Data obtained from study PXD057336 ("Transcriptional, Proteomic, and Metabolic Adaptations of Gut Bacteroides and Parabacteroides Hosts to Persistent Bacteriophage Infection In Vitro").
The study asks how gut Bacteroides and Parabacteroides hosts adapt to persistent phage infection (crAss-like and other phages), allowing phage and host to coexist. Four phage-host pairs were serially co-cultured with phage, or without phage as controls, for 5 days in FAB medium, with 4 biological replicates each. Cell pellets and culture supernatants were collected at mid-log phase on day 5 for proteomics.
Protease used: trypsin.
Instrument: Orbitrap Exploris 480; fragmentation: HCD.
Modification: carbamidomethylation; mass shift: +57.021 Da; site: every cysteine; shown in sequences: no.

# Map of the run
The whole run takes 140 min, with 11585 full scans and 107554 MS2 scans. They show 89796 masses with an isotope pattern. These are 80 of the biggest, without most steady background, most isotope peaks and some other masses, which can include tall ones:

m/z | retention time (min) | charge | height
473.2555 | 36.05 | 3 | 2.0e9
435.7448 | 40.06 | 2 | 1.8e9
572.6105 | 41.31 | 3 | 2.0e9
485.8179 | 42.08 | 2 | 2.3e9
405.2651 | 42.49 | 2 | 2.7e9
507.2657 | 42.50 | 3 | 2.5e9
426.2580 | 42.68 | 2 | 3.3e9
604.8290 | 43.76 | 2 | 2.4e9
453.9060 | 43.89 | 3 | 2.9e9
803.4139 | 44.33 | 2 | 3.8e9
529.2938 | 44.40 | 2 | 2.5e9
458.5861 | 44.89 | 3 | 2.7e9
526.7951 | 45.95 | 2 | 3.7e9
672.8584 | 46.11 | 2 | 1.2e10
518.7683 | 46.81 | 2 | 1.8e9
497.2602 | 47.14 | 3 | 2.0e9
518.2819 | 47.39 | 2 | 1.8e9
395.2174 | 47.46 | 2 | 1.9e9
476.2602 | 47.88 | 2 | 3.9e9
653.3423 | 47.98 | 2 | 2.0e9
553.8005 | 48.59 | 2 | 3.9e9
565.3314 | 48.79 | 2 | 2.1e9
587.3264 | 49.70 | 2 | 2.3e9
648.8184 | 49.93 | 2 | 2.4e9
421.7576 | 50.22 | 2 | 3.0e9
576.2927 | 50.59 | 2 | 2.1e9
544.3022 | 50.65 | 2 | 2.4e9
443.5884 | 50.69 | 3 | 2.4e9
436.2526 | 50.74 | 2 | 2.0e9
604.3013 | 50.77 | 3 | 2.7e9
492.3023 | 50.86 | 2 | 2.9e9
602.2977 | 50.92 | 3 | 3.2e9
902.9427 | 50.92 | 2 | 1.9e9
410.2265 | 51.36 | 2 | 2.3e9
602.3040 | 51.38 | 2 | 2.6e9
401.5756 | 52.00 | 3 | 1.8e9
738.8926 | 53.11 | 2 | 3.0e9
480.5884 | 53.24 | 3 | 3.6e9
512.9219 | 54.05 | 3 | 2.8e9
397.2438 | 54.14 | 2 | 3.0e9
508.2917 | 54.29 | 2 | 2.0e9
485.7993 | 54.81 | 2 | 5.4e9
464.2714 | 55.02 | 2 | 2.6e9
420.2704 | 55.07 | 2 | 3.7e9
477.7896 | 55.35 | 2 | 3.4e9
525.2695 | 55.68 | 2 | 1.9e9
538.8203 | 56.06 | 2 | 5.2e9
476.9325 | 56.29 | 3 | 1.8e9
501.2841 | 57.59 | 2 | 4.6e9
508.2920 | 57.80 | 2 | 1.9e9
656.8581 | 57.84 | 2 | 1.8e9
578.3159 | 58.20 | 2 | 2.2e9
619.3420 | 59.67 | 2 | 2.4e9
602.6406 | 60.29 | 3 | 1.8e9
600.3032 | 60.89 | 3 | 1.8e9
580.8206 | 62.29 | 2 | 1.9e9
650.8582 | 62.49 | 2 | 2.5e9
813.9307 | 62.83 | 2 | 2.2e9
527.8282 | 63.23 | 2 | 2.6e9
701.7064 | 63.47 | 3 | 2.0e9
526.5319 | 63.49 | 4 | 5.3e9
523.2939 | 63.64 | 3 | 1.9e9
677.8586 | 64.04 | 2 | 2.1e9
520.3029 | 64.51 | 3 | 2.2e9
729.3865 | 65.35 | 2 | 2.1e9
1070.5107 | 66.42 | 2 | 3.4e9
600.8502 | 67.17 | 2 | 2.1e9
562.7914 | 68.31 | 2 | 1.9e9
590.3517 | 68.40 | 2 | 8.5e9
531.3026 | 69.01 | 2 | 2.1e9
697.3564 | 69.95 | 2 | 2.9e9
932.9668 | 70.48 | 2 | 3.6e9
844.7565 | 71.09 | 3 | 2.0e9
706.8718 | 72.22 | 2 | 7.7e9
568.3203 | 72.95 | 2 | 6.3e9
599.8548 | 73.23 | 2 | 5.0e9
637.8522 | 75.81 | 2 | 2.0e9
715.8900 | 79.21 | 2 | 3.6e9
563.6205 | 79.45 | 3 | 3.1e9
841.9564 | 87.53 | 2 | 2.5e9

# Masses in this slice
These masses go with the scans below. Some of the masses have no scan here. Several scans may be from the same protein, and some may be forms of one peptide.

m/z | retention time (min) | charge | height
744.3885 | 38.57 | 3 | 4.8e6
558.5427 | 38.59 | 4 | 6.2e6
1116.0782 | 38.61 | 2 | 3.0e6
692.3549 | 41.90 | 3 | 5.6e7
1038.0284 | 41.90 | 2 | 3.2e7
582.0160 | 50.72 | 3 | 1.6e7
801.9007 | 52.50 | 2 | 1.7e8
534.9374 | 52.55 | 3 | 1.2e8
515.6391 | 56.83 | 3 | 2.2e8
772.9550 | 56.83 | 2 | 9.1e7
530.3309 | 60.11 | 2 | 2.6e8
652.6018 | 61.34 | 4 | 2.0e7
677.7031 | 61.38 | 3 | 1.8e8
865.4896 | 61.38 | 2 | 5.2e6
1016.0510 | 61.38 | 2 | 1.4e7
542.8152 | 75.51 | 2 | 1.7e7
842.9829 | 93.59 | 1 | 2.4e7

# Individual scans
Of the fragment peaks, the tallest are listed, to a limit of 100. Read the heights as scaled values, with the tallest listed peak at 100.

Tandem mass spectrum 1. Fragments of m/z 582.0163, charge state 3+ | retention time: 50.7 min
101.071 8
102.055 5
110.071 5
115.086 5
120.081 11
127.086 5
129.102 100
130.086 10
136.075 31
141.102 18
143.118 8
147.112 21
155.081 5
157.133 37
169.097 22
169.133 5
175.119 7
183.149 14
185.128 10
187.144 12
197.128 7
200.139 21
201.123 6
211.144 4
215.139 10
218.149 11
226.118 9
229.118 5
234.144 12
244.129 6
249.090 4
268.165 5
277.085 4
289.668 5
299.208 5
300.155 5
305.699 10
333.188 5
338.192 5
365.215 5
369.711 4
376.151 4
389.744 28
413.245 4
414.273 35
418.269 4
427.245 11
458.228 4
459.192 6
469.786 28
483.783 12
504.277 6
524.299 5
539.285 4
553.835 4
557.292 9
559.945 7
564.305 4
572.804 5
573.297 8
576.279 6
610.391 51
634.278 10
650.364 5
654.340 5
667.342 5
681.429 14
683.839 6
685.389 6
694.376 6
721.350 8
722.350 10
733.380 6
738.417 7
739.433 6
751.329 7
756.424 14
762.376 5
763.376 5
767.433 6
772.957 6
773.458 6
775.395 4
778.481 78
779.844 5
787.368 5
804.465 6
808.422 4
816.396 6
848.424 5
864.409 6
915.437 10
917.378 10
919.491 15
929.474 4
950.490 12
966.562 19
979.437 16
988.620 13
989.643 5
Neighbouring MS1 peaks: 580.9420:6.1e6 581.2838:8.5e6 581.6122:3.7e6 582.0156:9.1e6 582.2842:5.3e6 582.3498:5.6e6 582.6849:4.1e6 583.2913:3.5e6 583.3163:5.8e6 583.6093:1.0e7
Best hit: AKVEEKAPIPAPVPVAK (near certain)
Source protein: Transcription termination factor Rho (rho, A0AAQ0RRM6, Bacteroides intestinalis)
Fragment matches:
147.112 y1
218.149 y2
414.273 y4
610.391 y6
305.699 y6 2+
681.429 y7
778.481 y8
389.744 y8 2+
988.620 y10
772.957 y15 2+
200.139 b2
299.208 b3
557.292 b5
685.389 b6
756.424 b7
427.245 b8 2+
966.562 b9
483.783 b9 2+
129.102 y1-H2O
130.086 y1-NH3
201.123 y2-NH3
141.102 b3-H2O 2+
539.285 b5-H2O
738.417 b7-H2O
369.711 b7-H2O 2+
268.165 int APV
365.215 int PAPV
458.228 int EEKA
102.055 E immonium
773.458 y15 2+ isotope
Probable co-eluting peptide: M(+15.99)EVNVYNIKGEDTGR (3+, m/z 580.94): y1 175.119, b2 277.085, y3 333.188, b3 376.151, y6 634.278, y7 762.376

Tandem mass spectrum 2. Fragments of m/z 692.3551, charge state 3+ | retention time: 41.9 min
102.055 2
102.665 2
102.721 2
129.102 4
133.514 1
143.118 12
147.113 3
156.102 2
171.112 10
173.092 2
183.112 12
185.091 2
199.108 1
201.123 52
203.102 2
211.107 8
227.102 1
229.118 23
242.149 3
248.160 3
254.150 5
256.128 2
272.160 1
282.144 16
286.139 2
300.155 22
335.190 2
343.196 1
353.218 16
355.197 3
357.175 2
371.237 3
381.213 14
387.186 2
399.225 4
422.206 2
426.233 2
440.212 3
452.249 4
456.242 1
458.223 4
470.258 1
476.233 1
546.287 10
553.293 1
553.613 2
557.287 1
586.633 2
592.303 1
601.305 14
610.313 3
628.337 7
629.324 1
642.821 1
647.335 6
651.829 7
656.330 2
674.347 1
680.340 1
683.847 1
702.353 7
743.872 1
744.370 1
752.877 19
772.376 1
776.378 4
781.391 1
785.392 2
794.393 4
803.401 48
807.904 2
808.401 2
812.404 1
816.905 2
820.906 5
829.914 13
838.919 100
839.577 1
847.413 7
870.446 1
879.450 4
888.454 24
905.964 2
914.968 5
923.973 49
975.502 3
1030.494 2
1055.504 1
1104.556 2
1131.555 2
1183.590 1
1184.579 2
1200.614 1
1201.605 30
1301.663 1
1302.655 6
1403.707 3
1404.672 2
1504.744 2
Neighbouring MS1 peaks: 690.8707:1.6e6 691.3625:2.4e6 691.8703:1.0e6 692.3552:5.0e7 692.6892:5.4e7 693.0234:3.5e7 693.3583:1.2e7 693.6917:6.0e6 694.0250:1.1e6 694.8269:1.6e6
Best hit: EVAVATTTTPEKAETPNSTK (near certain)
Source protein: Transcription termination factor Rho (rho, A0AAQ0RRM6, Bacteroides intestinalis)
Fragment matches:
147.113 y1
248.160 y2
335.190 y3
546.287 y5
647.335 y6
776.378 y7
847.413 y8
975.502 y9
1104.556 y10
1201.605 y11
601.305 y11 2+
1302.655 y12
651.829 y12 2+
1403.707 y13
702.353 y13 2+
1504.744 y14
752.877 y14 2+
803.401 y15 2+
838.919 y16 2+
888.454 y17 2+
923.973 y18 2+
229.118 b2
300.155 b3
399.225 b4
470.258 b5
129.102 y1-H2O
629.324 y6-H2O
1183.590 y11-H2O
1184.579 y11-NH3
592.303 y11-H2O 2+
642.821 y12-H2O 2+
743.872 y14-H2O 2+
744.370 y14-NH3 2+
794.393 y15-H2O 2+
829.914 y16-H2O 2+
879.450 y17-H2O 2+
914.968 y18-H2O 2+
211.107 b2-H2O
282.144 b3-H2O
381.213 b4-H2O
452.249 b5-H2O
553.293 b6-H2O
102.055 a1
201.123 a2
272.160 a3
143.118 int VA-CO
171.112 int VA
173.092 int AT
185.091 int TT-H2O
199.108 int TP
203.102 int TT
227.102 int PE
242.149 int AVA
343.196 int AVAT
355.197 int PEK
426.233 int PEKA
456.242 int TPEK
458.223 int EKAE

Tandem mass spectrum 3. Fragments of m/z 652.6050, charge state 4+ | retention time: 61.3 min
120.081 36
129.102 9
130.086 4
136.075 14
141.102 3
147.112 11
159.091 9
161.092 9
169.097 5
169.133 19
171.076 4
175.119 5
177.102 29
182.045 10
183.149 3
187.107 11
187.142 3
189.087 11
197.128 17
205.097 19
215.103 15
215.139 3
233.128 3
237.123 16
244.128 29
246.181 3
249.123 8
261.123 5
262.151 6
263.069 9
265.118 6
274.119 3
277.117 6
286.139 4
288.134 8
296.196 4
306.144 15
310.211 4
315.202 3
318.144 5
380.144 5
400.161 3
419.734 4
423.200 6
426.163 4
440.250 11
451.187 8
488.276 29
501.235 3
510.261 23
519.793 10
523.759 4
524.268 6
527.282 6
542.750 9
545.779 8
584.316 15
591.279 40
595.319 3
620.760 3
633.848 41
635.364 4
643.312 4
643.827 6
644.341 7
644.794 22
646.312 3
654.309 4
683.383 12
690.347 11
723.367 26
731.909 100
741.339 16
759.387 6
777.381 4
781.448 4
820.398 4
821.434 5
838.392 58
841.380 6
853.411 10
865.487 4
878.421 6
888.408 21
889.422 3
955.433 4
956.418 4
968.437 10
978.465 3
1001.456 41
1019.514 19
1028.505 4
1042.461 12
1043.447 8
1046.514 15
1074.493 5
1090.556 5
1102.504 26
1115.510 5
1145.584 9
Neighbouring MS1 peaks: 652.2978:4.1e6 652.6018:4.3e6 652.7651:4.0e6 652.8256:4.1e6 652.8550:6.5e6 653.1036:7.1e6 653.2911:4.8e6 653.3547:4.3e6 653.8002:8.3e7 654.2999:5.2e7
Best hit: FEATKAETPAVPVVESIPANQRPR (near certain)
Source protein: Transcription termination factor Rho (rho, A0AAQ0RRM6, Bacteroides intestinalis)
Fragment matches:
175.119 y1
419.734 y7 2+
519.793 y9 2+
584.316 y10 2+
633.848 y11 2+
683.383 y12 2+
731.909 y13 2+
488.276 y13 3+
781.448 y14 2+
865.487 y16 2+
277.117 b2
777.381 b7
878.421 b8
1046.514 b10
523.759 b10 2+
1145.584 b11
1090.556 b21 2+
821.434 y7-NH3
1028.505 b10-H2O
249.123 a2
296.196 int VPV
120.081 F immonium
Probable co-eluting peptide: TSFDYVPEM(+15.99)AK (2+, m/z 652.30): y1 147.112, b2 189.087, y5 591.279, y6 690.347, y7 853.411, y8 968.437, y9 1115.510

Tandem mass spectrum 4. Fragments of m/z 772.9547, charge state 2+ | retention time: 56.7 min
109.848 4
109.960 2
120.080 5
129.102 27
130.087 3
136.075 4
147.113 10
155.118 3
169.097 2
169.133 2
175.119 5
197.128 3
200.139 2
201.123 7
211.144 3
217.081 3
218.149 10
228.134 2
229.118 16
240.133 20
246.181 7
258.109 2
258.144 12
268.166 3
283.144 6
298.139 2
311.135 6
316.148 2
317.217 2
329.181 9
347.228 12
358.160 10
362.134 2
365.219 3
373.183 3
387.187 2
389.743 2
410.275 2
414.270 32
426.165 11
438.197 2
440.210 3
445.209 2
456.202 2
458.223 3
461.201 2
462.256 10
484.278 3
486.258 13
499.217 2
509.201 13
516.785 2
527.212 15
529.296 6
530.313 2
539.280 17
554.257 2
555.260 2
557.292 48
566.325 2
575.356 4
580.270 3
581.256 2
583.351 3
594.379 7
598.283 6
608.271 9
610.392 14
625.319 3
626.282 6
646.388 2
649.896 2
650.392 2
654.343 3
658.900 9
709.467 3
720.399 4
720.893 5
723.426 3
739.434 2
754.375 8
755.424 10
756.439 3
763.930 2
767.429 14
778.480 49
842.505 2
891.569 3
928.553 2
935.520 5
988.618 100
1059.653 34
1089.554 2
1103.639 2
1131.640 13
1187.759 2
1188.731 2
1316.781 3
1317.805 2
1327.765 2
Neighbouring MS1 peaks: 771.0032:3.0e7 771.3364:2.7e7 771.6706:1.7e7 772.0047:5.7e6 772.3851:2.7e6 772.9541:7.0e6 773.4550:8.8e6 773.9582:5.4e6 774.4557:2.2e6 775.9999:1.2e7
Relative to scan 1, this peptide measures about 199.13 Da lighter. Shared peaks include scan 1's y1, y2, y4, y6, y8, y8 2+ and y10. Moved by the same mass: scan 1's b5 to 358.160 (b3 here), b6 to 486.258 (b4 here), b7 to 557.292 (b5 here), b9 to 767.429 (b7 here).
Best hit: VEEKAPIPAPVPVAK (near certain)
Source protein: Transcription termination factor Rho (rho, A0AAQ0RRM6, Bacteroides intestinalis)
Fragment matches:
147.113 y1
218.149 y2
317.217 y3
414.270 y4
610.392 y6
778.480 y8
389.743 y8 2+
891.569 y9
988.618 y10
1059.653 y11
1187.759 y12
594.379 y12 2+
1316.781 y13
658.900 y13 2+
723.426 y14 2+
229.118 b2
358.160 b3
486.258 b4
557.292 b5
654.343 b6
767.429 b7
935.520 b9
516.785 b10 2+
1131.640 b11
566.325 b11 2+
1327.765 b13
129.102 y1-H2O
130.087 y1-NH3
200.139 y2-H2O
649.896 y13-H2O 2+
650.392 y13-NH3 2+
539.280 b5-H2O
201.123 a2
529.296 a5
739.434 a7
1103.639 a11
169.097 int AP
169.133 int PV-CO
197.128 int PV
211.144 int PI
240.133 int EK-H2O
258.144 int EK
268.166 int APV
329.181 int EKA
365.219 int PAPV
387.187 int EEK
410.275 int KAPI
458.223 int EEKA
575.356 int PIPAPV

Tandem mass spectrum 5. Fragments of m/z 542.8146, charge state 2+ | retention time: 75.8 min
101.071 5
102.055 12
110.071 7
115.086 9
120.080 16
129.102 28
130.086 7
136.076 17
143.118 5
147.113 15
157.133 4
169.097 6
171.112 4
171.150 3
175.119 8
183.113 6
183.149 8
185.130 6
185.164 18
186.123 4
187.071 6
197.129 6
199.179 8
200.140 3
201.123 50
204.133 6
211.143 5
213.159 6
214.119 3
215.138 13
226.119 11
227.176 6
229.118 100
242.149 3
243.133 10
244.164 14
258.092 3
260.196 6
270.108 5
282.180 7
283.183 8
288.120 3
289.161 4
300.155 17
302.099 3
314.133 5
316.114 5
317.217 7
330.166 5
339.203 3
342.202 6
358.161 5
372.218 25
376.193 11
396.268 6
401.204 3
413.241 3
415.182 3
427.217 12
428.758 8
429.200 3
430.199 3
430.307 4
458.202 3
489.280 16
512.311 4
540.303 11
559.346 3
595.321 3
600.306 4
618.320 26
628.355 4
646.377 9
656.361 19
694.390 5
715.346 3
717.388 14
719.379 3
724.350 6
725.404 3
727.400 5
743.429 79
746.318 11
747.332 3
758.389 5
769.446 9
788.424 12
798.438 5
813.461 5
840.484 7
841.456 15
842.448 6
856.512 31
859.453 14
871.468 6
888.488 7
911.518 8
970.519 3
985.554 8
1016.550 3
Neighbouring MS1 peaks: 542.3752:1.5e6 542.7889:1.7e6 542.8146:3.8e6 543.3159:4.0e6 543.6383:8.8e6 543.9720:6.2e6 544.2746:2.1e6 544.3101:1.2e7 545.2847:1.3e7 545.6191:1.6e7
Best hit: VELPSELLGK (near certain)
Source protein: Transcription termination factor Rho (rho, A0AAQ0RRM6, Bacteroides intestinalis)
Fragment matches:
147.113 y1
204.133 y2
317.217 y3
430.307 y4
559.346 y5
646.377 y6
743.429 y7
372.218 y7 2+
856.512 y8
428.758 y8 2+
985.554 y9
229.118 b2
342.202 b3
129.102 y1-H2O
130.086 y1-NH3
186.123 y2-H2O
201.123 a2
314.133 int PSE
330.166 int SEL
413.241 int ELLG
427.217 int ELPS
540.303 int PSELL
102.055 E immonium
Probable co-eluting peptide: IKDDAIIAAVELSNR (3+, m/z 543.31): y1 175.119, y2 289.161, y3 376.193, y4 489.280, y5 618.320, b6 656.361, y6 717.388, b7 769.446, y7 788.424, b8 840.484, b9 911.518

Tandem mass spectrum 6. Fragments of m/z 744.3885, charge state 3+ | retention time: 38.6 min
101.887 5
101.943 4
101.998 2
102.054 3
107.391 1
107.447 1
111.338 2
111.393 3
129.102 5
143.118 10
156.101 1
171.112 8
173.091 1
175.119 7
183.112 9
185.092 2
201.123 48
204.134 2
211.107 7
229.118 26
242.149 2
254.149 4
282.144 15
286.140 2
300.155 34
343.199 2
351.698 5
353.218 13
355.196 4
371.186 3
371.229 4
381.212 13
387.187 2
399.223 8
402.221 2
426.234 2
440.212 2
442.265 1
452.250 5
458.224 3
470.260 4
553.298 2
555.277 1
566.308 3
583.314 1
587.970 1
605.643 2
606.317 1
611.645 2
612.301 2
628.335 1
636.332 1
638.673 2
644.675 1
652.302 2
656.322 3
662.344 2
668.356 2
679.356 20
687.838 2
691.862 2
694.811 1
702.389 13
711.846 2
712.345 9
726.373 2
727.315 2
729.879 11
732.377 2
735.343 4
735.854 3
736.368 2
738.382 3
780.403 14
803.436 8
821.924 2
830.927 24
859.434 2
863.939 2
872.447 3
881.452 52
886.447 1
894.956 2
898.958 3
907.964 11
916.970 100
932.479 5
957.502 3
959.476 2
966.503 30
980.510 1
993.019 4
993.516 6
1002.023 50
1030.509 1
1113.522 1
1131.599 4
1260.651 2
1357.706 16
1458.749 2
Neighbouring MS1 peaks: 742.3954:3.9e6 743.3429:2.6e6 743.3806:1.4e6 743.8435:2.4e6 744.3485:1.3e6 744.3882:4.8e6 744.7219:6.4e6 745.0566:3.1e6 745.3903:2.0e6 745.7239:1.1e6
Relative to scan 2, the neutral mass is about 156.10 Da heavier. The peaks in common include scan 2's b2, b3, b4 and b5. Shifted by that mass: that scan's y5 to 702.389 (y6 here), y6 to 803.436 (y7 here), y7 to 932.479 (y8 here), y9 to 1131.599 (y10 here), y10 to 1260.651 (y11 here).
Best hit: EVAVATTTTPEKAETPNSTKR (near certain)
Source protein: Transcription termination factor Rho (rho, A0AAQ0RRM6, Bacteroides intestinalis)
Fragment matches:
175.119 y1
702.389 y6
351.698 y6 2+
803.436 y7
402.221 y7 2+
932.479 y8
1131.599 y10
566.308 y10 2+
1260.651 y11
1357.706 y12
679.356 y12 2+
1458.749 y13
729.879 y13 2+
780.403 y14 2+
830.927 y15 2+
881.452 y16 2+
916.970 y17 2+
966.503 y18 2+
644.675 y18 3+
1002.023 y19 2+
229.118 b2
300.155 b3
399.223 b4
470.260 b5
821.924 y15-H2O 2+
872.447 y16-H2O 2+
907.964 y17-H2O 2+
957.502 y18-H2O 2+
993.019 y19-H2O 2+
993.516 y19-NH3 2+
211.107 b2-H2O
282.144 b3-H2O
381.212 b4-H2O
452.250 b5-H2O
553.298 b6-H2O
102.054 a1
201.123 a2
371.229 a4
442.265 a5
738.382 prec-H2O 3+
143.118 int VA-CO
171.112 int VA
173.091 int AT
242.149 int AVA
343.199 int AVAT
355.196 int PEK
426.234 int PEKA
458.224 int EKAE
555.277 int PEKAE
656.322 int PEKAET

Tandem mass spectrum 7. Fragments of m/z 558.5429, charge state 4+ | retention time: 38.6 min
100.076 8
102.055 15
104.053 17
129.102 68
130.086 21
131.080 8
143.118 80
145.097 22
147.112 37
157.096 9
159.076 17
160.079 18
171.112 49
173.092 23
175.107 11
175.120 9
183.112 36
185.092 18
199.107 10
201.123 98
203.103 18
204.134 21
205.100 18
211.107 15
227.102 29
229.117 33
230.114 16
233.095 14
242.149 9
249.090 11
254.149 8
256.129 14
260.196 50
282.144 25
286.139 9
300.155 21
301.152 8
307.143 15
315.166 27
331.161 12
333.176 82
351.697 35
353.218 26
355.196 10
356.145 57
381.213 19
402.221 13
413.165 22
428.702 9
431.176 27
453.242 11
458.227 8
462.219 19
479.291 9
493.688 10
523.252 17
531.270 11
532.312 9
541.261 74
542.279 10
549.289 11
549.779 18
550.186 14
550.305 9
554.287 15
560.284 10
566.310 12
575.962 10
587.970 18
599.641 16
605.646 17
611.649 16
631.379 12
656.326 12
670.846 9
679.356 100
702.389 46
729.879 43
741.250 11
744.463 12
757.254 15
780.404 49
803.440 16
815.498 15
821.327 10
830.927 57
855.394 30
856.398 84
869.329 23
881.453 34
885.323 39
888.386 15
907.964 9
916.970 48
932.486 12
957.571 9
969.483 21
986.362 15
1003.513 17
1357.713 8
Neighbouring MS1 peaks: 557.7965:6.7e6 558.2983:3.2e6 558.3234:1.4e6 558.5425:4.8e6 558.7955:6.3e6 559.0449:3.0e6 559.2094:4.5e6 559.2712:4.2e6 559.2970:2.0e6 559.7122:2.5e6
Same neutral mass as scan 6, at another charge and at about the same time. The peaks in common include scan 6's y10 2+, y12, y12 2+, y13 2+, y14 2+, y15 2+, y16 2+ and y17 2+.
Best hit: EVAVATTTTPEKAETPNSTKR (near certain)
Source protein: Transcription termination factor Rho (rho, A0AAQ0RRM6, Bacteroides intestinalis)
Fragment matches:
175.120 y1
702.389 y6
351.697 y6 2+
803.440 y7
402.221 y7 2+
932.486 y8
1003.513 y9
566.310 y10 2+
1357.713 y12
679.356 y12 2+
453.242 y12 3+
729.879 y13 2+
780.404 y14 2+
830.927 y15 2+
554.287 y15 3+
881.453 y16 2+
587.970 y16 3+
916.970 y17 2+
611.649 y17 3+
229.117 b2
300.155 b3
458.227 y8-NH3 2+
670.846 y12-NH3 2+
907.964 y17-H2O 2+
211.107 b2-H2O
282.144 b3-H2O
381.213 b4-H2O
102.055 a1
201.123 a2
242.149 int AVA
355.196 int PEK
656.326 int PEKAET

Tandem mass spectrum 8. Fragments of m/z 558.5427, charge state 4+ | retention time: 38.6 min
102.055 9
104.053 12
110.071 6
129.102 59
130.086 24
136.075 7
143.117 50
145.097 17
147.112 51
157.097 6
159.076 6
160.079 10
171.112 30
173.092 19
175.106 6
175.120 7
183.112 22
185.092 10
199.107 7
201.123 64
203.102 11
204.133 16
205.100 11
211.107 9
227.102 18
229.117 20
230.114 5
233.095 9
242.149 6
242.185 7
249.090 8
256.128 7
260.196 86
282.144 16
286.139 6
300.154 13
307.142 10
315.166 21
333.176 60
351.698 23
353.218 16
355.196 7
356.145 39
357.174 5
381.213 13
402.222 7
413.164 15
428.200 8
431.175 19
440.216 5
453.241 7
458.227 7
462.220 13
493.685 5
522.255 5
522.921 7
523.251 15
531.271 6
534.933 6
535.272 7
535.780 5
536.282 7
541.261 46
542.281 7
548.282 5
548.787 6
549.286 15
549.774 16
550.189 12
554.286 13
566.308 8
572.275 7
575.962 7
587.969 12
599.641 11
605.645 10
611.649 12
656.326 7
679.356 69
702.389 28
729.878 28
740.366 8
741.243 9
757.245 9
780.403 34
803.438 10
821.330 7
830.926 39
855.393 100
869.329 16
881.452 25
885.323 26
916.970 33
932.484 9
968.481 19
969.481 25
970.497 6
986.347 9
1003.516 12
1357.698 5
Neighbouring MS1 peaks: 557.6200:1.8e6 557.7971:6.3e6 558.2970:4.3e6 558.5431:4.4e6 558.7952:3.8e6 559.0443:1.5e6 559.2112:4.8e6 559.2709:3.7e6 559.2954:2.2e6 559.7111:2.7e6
The same precursor as scan 7 and at about the same time. Shared peaks include that scan's y13 2+, y14 2+, y15 2+, y15 3+, y16 2+, y16 3+, y17 2+ and y17 3+.
Best hit: EVAVATTTTPEKAETPNSTKR (near certain)
Source protein: Transcription termination factor Rho (rho, A0AAQ0RRM6, Bacteroides intestinalis)
Fragment matches:
175.120 y1
702.389 y6
351.698 y6 2+
803.438 y7
402.222 y7 2+
932.484 y8
1003.516 y9
566.308 y10 2+
1357.698 y12
679.356 y12 2+
453.241 y12 3+
729.878 y13 2+
780.403 y14 2+
830.926 y15 2+
554.286 y15 3+
881.452 y16 2+
587.969 y16 3+
916.970 y17 2+
611.649 y17 3+
229.117 b2
300.154 b3
458.227 y8-NH3 2+
211.107 b2-H2O
282.144 b3-H2O
381.213 b4-H2O
102.055 a1
201.123 a2
242.149 int AVA
355.196 int PEK
656.326 int PEKAET

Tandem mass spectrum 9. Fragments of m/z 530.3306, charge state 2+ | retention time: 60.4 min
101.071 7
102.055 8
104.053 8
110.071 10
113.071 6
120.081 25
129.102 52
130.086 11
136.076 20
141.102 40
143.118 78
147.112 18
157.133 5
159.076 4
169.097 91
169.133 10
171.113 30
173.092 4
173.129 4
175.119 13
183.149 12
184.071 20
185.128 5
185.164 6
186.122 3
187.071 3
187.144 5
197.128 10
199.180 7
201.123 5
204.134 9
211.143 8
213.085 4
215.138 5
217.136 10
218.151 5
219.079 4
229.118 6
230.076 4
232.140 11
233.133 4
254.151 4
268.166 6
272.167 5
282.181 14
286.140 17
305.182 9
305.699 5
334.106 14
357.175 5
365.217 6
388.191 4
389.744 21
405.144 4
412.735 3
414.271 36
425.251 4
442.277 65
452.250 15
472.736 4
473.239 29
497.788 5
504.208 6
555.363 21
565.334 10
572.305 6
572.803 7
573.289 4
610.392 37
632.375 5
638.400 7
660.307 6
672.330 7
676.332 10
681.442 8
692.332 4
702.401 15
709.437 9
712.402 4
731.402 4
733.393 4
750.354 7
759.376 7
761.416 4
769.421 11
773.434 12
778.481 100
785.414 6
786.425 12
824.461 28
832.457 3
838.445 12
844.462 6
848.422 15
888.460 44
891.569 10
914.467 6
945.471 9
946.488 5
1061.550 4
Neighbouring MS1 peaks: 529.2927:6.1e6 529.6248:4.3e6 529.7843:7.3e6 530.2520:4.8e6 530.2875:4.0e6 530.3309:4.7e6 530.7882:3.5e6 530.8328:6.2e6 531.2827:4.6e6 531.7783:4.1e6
Compared with scan 4, this peptide measures about 485.25 Da lighter. Shared peaks include scan 4's y1, y2, y4, y6, y8, y8 2+ and y9. Moved by the same mass: scan 4's b6 to 169.097 (b2 here), b7 to 282.181 (b3 here).
Best hit: APIPAPVPVAK (near certain)
Source protein: Transcription termination factor Rho (rho, A0AAQ0RRM6, Bacteroides intestinalis)
Fragment matches:
147.112 y1
218.151 y2
414.271 y4
610.392 y6
305.699 y6 2+
778.481 y8
389.744 y8 2+
891.569 y9
169.097 b2
282.181 b3
129.102 y1-H2O
130.086 y1-NH3
201.123 y2-NH3
141.102 a2
268.166 int APV
365.217 int PAPV
Probable co-eluting peptide: AVDAM(+15.99)IPIGR (2+, m/z 529.79): b2 171.113, y1 175.119, y2 232.140, b3 286.140, b4 357.175, y4 442.277, b5 504.208, y5 555.363, y6 702.401, y7 773.434, y8 888.460

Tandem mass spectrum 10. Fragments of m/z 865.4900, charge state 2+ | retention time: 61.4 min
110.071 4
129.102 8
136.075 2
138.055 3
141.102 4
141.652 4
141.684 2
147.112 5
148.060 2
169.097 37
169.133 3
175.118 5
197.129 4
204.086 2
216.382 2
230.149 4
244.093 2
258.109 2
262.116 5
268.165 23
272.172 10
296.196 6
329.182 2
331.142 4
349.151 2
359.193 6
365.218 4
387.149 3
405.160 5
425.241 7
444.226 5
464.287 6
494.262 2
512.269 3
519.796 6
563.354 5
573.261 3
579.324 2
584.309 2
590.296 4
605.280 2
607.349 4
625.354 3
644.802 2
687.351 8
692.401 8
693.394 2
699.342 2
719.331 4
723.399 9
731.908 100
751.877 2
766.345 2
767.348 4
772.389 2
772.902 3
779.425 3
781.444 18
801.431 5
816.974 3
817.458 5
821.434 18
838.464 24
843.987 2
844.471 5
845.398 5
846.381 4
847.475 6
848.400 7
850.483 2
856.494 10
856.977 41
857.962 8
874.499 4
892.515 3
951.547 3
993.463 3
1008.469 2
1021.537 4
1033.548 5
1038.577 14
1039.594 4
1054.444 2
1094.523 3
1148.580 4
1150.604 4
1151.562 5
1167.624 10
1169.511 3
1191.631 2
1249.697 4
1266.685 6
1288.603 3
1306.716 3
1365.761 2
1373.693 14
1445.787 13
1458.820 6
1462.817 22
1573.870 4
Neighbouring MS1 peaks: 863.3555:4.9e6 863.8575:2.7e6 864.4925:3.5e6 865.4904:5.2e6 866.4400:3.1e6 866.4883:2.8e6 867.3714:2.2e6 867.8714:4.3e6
Relative to scan 3, this peptide measures about 877.43 Da lighter. Shared peaks include scan 3's y1, y9 2+, y10 2+, y13 2+ and y14 2+. Moved by the same mass: that scan's b11 to 268.165 (b3 here).
Best hit: PAVPVVESIPANQRPR (near certain)
Source protein: Transcription termination factor Rho (rho, A0AAQ0RRM6, Bacteroides intestinalis)
Fragment matches:
175.118 y1
272.172 y2
838.464 y7
951.547 y8
1038.577 y9
519.796 y9 2+
1167.624 y10
584.309 y10 2+
1266.685 y11
1365.761 y12
1462.817 y13
731.908 y13 2+
781.444 y14 2+
816.974 y15 2+
169.097 b2
268.165 b3
365.218 b4
464.287 b5
563.354 b6
692.401 b7
779.425 b8
892.515 b9
1458.820 b14
821.434 y7-NH3
1150.604 y10-NH3
1445.787 y13-NH3
723.399 y13-NH3 2+
874.499 b9-H2O
141.102 a2
856.494 prec-H2O 2+
856.977 prec-NH3 2+
169.133 int VP-CO
197.129 int VP
296.196 int VPV
425.241 int PVVE
512.269 int PVVES
625.354 int PVVESI

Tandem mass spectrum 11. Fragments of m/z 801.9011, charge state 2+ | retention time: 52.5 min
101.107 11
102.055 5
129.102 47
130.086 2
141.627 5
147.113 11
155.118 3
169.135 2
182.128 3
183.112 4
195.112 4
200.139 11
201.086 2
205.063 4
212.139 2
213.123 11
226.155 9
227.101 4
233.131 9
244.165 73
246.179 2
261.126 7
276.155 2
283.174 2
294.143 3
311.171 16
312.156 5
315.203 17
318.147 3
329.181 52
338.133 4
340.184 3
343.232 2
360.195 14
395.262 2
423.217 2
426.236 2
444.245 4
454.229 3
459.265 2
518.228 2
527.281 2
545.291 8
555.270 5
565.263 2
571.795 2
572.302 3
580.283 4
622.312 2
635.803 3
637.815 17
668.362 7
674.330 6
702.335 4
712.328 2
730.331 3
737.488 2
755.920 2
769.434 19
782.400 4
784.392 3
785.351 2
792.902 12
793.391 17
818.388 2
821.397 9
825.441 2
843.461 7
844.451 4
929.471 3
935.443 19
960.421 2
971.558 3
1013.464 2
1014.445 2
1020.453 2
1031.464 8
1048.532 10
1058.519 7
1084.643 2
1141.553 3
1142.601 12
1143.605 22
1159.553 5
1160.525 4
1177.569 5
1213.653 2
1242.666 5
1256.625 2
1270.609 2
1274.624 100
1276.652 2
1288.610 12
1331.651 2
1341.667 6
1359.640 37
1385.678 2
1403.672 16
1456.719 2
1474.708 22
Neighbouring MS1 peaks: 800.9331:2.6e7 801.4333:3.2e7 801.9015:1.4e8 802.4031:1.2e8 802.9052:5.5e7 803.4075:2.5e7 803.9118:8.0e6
Best hit: KAEPELNFETEAPK (near certain)
Source protein: Transcription termination factor Rho (rho, A0AAQ0RRM6, Bacteroides intestinalis)
Fragment matches:
147.113 y1
244.165 y2
315.203 y3
444.245 y4
545.291 y5
674.330 y6
821.397 y7
935.443 y8
1048.532 y9
1177.569 y10
1274.624 y11
637.815 y11 2+
1403.672 y12
702.335 y12 2+
1474.708 y13
200.139 b2
329.181 b3
426.236 b4
555.270 b5
668.362 b6
782.400 b7
929.471 b8
1058.519 b9
1159.553 b10
580.283 b10 2+
1288.610 b11
1359.640 b12
129.102 y1-H2O
130.086 y1-NH3
226.155 y2-H2O
527.281 y5-H2O
1256.625 y11-H2O
182.128 b2-H2O
183.112 b2-NH3
311.171 b3-H2O
312.156 b3-NH3
1141.553 b10-H2O
1270.609 b11-H2O
635.803 b11-H2O 2+
101.107 a1
1331.651 a12
792.902 prec-H2O 2+
793.391 prec-NH3 2+
201.086 int AE
227.101 int EP
340.184 int PEL
454.229 int PELN
102.055 E immonium
Probable co-eluting peptide: M(+15.99)IVVPVKEGENIEK (2+, m/z 800.93): b2 261.126, y2 276.155, b3 360.195, b4 459.265, y7 818.388, y10 1142.601

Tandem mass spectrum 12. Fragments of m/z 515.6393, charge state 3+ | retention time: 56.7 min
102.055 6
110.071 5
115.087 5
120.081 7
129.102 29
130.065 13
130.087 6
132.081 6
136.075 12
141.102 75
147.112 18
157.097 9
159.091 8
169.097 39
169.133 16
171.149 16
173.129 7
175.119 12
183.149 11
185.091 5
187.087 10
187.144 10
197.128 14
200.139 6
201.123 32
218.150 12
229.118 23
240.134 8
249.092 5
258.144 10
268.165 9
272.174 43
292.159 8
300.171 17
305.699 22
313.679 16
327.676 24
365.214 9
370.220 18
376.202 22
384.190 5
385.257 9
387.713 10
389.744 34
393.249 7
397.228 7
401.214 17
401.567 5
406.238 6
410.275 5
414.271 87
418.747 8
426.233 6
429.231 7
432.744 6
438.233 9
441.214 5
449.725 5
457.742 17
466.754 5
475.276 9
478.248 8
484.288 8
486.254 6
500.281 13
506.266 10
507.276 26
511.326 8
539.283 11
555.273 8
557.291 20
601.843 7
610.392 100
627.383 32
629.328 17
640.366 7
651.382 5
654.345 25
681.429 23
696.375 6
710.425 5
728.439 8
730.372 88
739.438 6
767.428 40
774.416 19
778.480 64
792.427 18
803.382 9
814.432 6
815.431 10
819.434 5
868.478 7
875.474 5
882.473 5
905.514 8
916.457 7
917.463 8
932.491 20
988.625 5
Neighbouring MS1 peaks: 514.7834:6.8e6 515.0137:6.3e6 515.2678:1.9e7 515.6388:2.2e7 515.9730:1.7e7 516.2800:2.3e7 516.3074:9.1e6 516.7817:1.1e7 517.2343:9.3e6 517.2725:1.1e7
Same neutral mass as scan 4, in a different charge state and at about the same time. Shared peaks include that scan's b7, y1, y2, y4, y6, y8, y8 2+ and y10.
Best hit: VEEKAPIPAPVPVAK (near certain)
Source protein: Transcription termination factor Rho (rho, A0AAQ0RRM6, Bacteroides intestinalis)
Fragment matches:
147.112 y1
218.150 y2
414.271 y4
610.392 y6
305.699 y6 2+
681.429 y7
778.480 y8
389.744 y8 2+
988.625 y10
229.118 b2
486.254 b4
557.291 b5
654.345 b6
327.676 b6 2+
767.428 b7
432.744 b8 2+
129.102 y1-H2O
130.087 y1-NH3
200.139 y2-H2O
539.283 b5-H2O
201.123 a2
739.438 a7
268.165 int APV
393.249 int PVPV
410.275 int KAPI
426.233 int EKAP
102.055 E immonium
Probable co-eluting peptide: VGTM(+15.99)IEIPR (2+, m/z 516.28): b2 157.097, y1 175.119, b3 258.144, y2 272.174, y3 385.257, y5 627.383, y6 774.416, y8 932.491

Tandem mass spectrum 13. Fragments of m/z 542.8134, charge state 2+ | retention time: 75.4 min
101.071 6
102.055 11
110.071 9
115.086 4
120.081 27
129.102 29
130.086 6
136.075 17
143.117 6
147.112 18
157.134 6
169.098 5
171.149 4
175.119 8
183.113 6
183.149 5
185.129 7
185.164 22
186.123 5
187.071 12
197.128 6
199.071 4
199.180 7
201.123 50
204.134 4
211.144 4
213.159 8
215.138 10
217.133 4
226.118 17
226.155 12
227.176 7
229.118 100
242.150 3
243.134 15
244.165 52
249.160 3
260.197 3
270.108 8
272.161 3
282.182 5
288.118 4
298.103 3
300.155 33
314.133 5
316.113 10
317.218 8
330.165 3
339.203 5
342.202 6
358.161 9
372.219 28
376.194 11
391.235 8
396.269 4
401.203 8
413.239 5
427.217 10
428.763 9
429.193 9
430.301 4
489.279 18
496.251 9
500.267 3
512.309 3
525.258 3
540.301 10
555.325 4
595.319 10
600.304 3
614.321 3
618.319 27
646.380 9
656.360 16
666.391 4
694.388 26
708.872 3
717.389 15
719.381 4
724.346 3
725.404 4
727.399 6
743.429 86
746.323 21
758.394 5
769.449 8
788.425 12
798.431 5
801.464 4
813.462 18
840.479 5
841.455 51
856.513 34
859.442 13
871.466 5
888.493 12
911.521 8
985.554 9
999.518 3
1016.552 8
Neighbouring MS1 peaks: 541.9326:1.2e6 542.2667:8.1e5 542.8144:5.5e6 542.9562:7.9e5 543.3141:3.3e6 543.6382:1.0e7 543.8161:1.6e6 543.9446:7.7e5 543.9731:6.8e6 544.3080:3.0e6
The same precursor as scan 5 and at about the same time. The peaks in common include that scan's y3, y4, y6, y7, y7 2+, y8, y8 2+ and y9.
Best hit: VELPSELLGK (near certain)
Source protein: Transcription termination factor Rho (rho, A0AAQ0RRM6, Bacteroides intestinalis)
Fragment matches:
147.112 y1
204.134 y2
317.218 y3
430.301 y4
646.380 y6
743.429 y7
372.219 y7 2+
856.513 y8
428.763 y8 2+
985.554 y9
229.118 b2
342.202 b3
129.102 y1-H2O
130.086 y1-NH3
186.123 y2-H2O
201.123 a2
314.133 int PSE
330.165 int SEL
413.239 int ELLG
427.217 int ELPS
540.301 int PSELL
102.055 E immonium
Probable co-eluting peptide: IKDDAIIAAVELSNR (3+, m/z 543.30): y1 175.119, y3 376.194, y4 489.279, y5 618.319, b6 656.360, y6 717.389, b7 769.449, y7 788.425, b8 840.479, b9 911.521

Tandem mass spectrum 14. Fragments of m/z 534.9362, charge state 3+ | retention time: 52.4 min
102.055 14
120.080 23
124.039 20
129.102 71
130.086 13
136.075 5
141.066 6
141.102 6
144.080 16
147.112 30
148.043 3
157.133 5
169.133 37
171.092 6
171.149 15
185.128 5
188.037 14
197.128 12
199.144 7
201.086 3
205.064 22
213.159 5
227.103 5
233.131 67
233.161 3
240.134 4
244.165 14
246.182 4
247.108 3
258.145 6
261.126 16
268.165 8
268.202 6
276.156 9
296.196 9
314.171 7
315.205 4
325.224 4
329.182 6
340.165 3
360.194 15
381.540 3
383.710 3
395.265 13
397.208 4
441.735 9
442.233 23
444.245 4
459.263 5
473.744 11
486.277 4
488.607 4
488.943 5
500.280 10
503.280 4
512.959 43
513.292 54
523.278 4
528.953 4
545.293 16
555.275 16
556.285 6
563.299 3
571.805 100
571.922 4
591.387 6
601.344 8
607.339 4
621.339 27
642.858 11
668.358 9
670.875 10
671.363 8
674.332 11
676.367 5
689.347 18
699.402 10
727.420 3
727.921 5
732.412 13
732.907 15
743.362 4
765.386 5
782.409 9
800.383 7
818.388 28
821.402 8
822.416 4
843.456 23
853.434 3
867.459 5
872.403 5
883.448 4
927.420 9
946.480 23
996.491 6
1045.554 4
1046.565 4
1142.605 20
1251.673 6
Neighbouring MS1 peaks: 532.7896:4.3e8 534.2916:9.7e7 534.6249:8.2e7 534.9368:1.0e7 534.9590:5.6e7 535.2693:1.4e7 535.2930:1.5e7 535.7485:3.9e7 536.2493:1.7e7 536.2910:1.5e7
The same neutral mass as scan 11, in a different charge state and at about the same time. The peaks in common include scan 11's b7, y1, y2, y3, y4, y5, y6 and y7.
Best hit: KAEPELNFETEAPK (very likely)
Source protein: Transcription termination factor Rho (rho, A0AAQ0RRM6, Bacteroides intestinalis)
Fragment matches:
147.112 y1
244.165 y2
315.205 y3
444.245 y4
545.293 y5
674.332 y6
821.402 y7
329.182 b3
555.275 b5
668.358 b6
782.409 b7
129.102 y1-H2O
130.086 y1-NH3
765.386 b7-NH3
102.055 E immonium
120.080 F immonium
Probable co-eluting peptide: M(+15.99)IVVPVKEGENIEK (3+, m/z 534.29): b2 261.126, y2 276.156, b3 360.194, b4 459.263, y4 503.280, y6 689.347, y7 818.388, y8 946.480, y9 1045.554, y10 1142.605

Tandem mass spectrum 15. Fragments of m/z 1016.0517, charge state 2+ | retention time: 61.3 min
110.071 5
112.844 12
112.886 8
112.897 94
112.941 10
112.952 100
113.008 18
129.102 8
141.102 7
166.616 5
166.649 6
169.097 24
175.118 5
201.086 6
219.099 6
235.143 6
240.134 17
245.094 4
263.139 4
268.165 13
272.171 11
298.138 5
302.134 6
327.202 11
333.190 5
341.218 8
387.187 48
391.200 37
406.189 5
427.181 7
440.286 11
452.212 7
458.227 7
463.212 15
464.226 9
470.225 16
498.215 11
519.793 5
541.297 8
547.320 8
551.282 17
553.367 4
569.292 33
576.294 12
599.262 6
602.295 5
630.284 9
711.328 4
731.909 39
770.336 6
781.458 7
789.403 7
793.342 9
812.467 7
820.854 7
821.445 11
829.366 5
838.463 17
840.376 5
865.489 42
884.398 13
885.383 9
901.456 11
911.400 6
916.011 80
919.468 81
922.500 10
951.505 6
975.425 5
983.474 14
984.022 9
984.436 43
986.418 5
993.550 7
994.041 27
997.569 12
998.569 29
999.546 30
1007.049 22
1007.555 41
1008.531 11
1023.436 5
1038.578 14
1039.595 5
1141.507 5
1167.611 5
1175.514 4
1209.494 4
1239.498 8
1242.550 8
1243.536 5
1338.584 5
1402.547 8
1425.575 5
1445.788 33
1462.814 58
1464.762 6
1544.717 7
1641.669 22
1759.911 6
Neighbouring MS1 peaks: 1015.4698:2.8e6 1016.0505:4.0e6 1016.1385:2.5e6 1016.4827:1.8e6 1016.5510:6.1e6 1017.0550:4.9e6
Compared with scan 10, this peptide measures about 301.12 Da heavier. The two peak together, so the shorter may have broken off the longer in the ion source. The peaks in common include scan 10's y1, y2, y7, y9, y9 2+, y10, y13 and y13 2+. Shifted by that mass: scan 10's b2 to 470.225 (b5 here), b3 to 569.292 (b6 here).
Best hit: AETPAVPVVESIPANQRPR (near certain)
Source protein: Transcription termination factor Rho (rho, A0AAQ0RRM6, Bacteroides intestinalis)
Fragment matches:
175.118 y1
272.171 y2
838.463 y7
1038.578 y9
519.793 y9 2+
1167.611 y10
1462.814 y13
731.909 y13 2+
865.489 y16 2+
916.011 y17 2+
201.086 b2
302.134 b3
470.225 b5
569.292 b6
1445.788 y13-NH3
452.212 b5-H2O
551.282 b6-H2O
541.297 a6
1007.049 prec-H2O 2+
268.165 int PAV
1007.555 prec-H2O 2+ isotope

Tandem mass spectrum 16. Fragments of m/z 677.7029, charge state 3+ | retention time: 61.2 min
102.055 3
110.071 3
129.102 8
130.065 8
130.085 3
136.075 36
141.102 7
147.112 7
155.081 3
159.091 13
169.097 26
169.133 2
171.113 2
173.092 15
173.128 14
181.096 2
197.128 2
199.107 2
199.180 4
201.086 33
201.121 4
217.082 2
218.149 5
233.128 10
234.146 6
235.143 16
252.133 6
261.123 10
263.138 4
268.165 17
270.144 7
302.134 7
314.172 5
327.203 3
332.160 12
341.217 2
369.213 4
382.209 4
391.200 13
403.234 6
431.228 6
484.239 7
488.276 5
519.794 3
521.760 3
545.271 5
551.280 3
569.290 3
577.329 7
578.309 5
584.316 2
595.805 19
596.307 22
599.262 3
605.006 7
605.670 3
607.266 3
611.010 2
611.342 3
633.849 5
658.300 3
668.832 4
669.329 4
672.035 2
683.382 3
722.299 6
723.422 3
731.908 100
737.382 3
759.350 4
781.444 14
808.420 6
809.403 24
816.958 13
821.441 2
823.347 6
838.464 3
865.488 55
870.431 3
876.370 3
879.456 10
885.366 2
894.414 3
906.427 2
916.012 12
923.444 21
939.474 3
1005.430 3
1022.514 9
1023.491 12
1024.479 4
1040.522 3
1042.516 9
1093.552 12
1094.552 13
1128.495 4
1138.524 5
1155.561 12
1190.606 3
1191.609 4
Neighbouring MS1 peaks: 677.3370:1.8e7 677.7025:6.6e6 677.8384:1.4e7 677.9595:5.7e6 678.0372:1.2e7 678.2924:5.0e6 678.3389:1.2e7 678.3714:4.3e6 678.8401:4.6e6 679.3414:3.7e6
The same neutral mass as scan 15, in a different charge state and at about the same time. Shared peaks include scan 15's b2, b3, b6, y7, y9 2+, y13 2+, y16 2+ and y17 2+.
Best hit: AETPAVPVVESIPANQRPR (near certain)
Source protein: Transcription termination factor Rho (rho, A0AAQ0RRM6, Bacteroides intestinalis)
Fragment matches:
838.464 y7
519.794 y9 2+
584.316 y10 2+
633.849 y11 2+
683.382 y12 2+
731.908 y13 2+
781.444 y14 2+
816.958 y15 2+
865.488 y16 2+
577.329 y16 3+
916.012 y17 2+
611.010 y17 3+
201.086 b2
302.134 b3
569.290 b6
821.441 y7-NH3
551.280 b6-H2O
173.092 a2
672.035 prec-NH3 3+
252.133 int TPA-H2O
268.165 int PAV
270.144 int TPA
369.213 int TPAV
102.055 E immonium
611.342 y17 3+ isotope
Probable co-eluting peptide: YPAVNPIDSYSK (2+, m/z 677.34): y1 147.112, y2 234.146, b2 261.123, b3 332.160, b4 431.228, y4 484.239, b5 545.271, y7 809.403, b8 870.431, y8 923.444, y9 1022.514, y10 1093.552, y11 1190.606

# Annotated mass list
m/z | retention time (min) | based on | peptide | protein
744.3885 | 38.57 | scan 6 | EVAVATTTTPEKAETPNSTKR | rho
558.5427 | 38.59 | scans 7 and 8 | EVAVATTTTPEKAETPNSTKR | rho
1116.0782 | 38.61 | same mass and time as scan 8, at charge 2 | EVAVATTTTPEKAETPNSTKR | rho
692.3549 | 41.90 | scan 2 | EVAVATTTTPEKAETPNSTK | rho
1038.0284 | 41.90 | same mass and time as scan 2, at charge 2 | EVAVATTTTPEKAETPNSTK | rho
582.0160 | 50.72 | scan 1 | AKVEEKAPIPAPVPVAK | rho
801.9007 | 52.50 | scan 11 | KAEPELNFETEAPK | rho
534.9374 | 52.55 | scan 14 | KAEPELNFETEAPK | rho
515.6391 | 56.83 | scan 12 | VEEKAPIPAPVPVAK | rho
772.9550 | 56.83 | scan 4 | VEEKAPIPAPVPVAK | rho
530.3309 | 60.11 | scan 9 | APIPAPVPVAK | rho
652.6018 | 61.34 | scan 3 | FEATKAETPAVPVVESIPANQRPR | rho
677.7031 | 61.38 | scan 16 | AETPAVPVVESIPANQRPR | rho
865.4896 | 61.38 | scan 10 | PAVPVVESIPANQRPR | rho
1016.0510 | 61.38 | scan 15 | AETPAVPVVESIPANQRPR | rho
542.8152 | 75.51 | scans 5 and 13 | VELPSELLGK | rho
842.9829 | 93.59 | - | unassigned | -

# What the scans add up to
- Scans 1, 2, 3, 4, 5, 6, 7, 8, 9, 10, 11, 12, 13, 14, 15 and 16: 10 peptides of Transcription termination factor Rho (rho, A0AAQ0RRM6, Bacteroides intestinalis). These scans cover residues 128-148, 156-172, 178-191 and 222-255 of its 687 residues.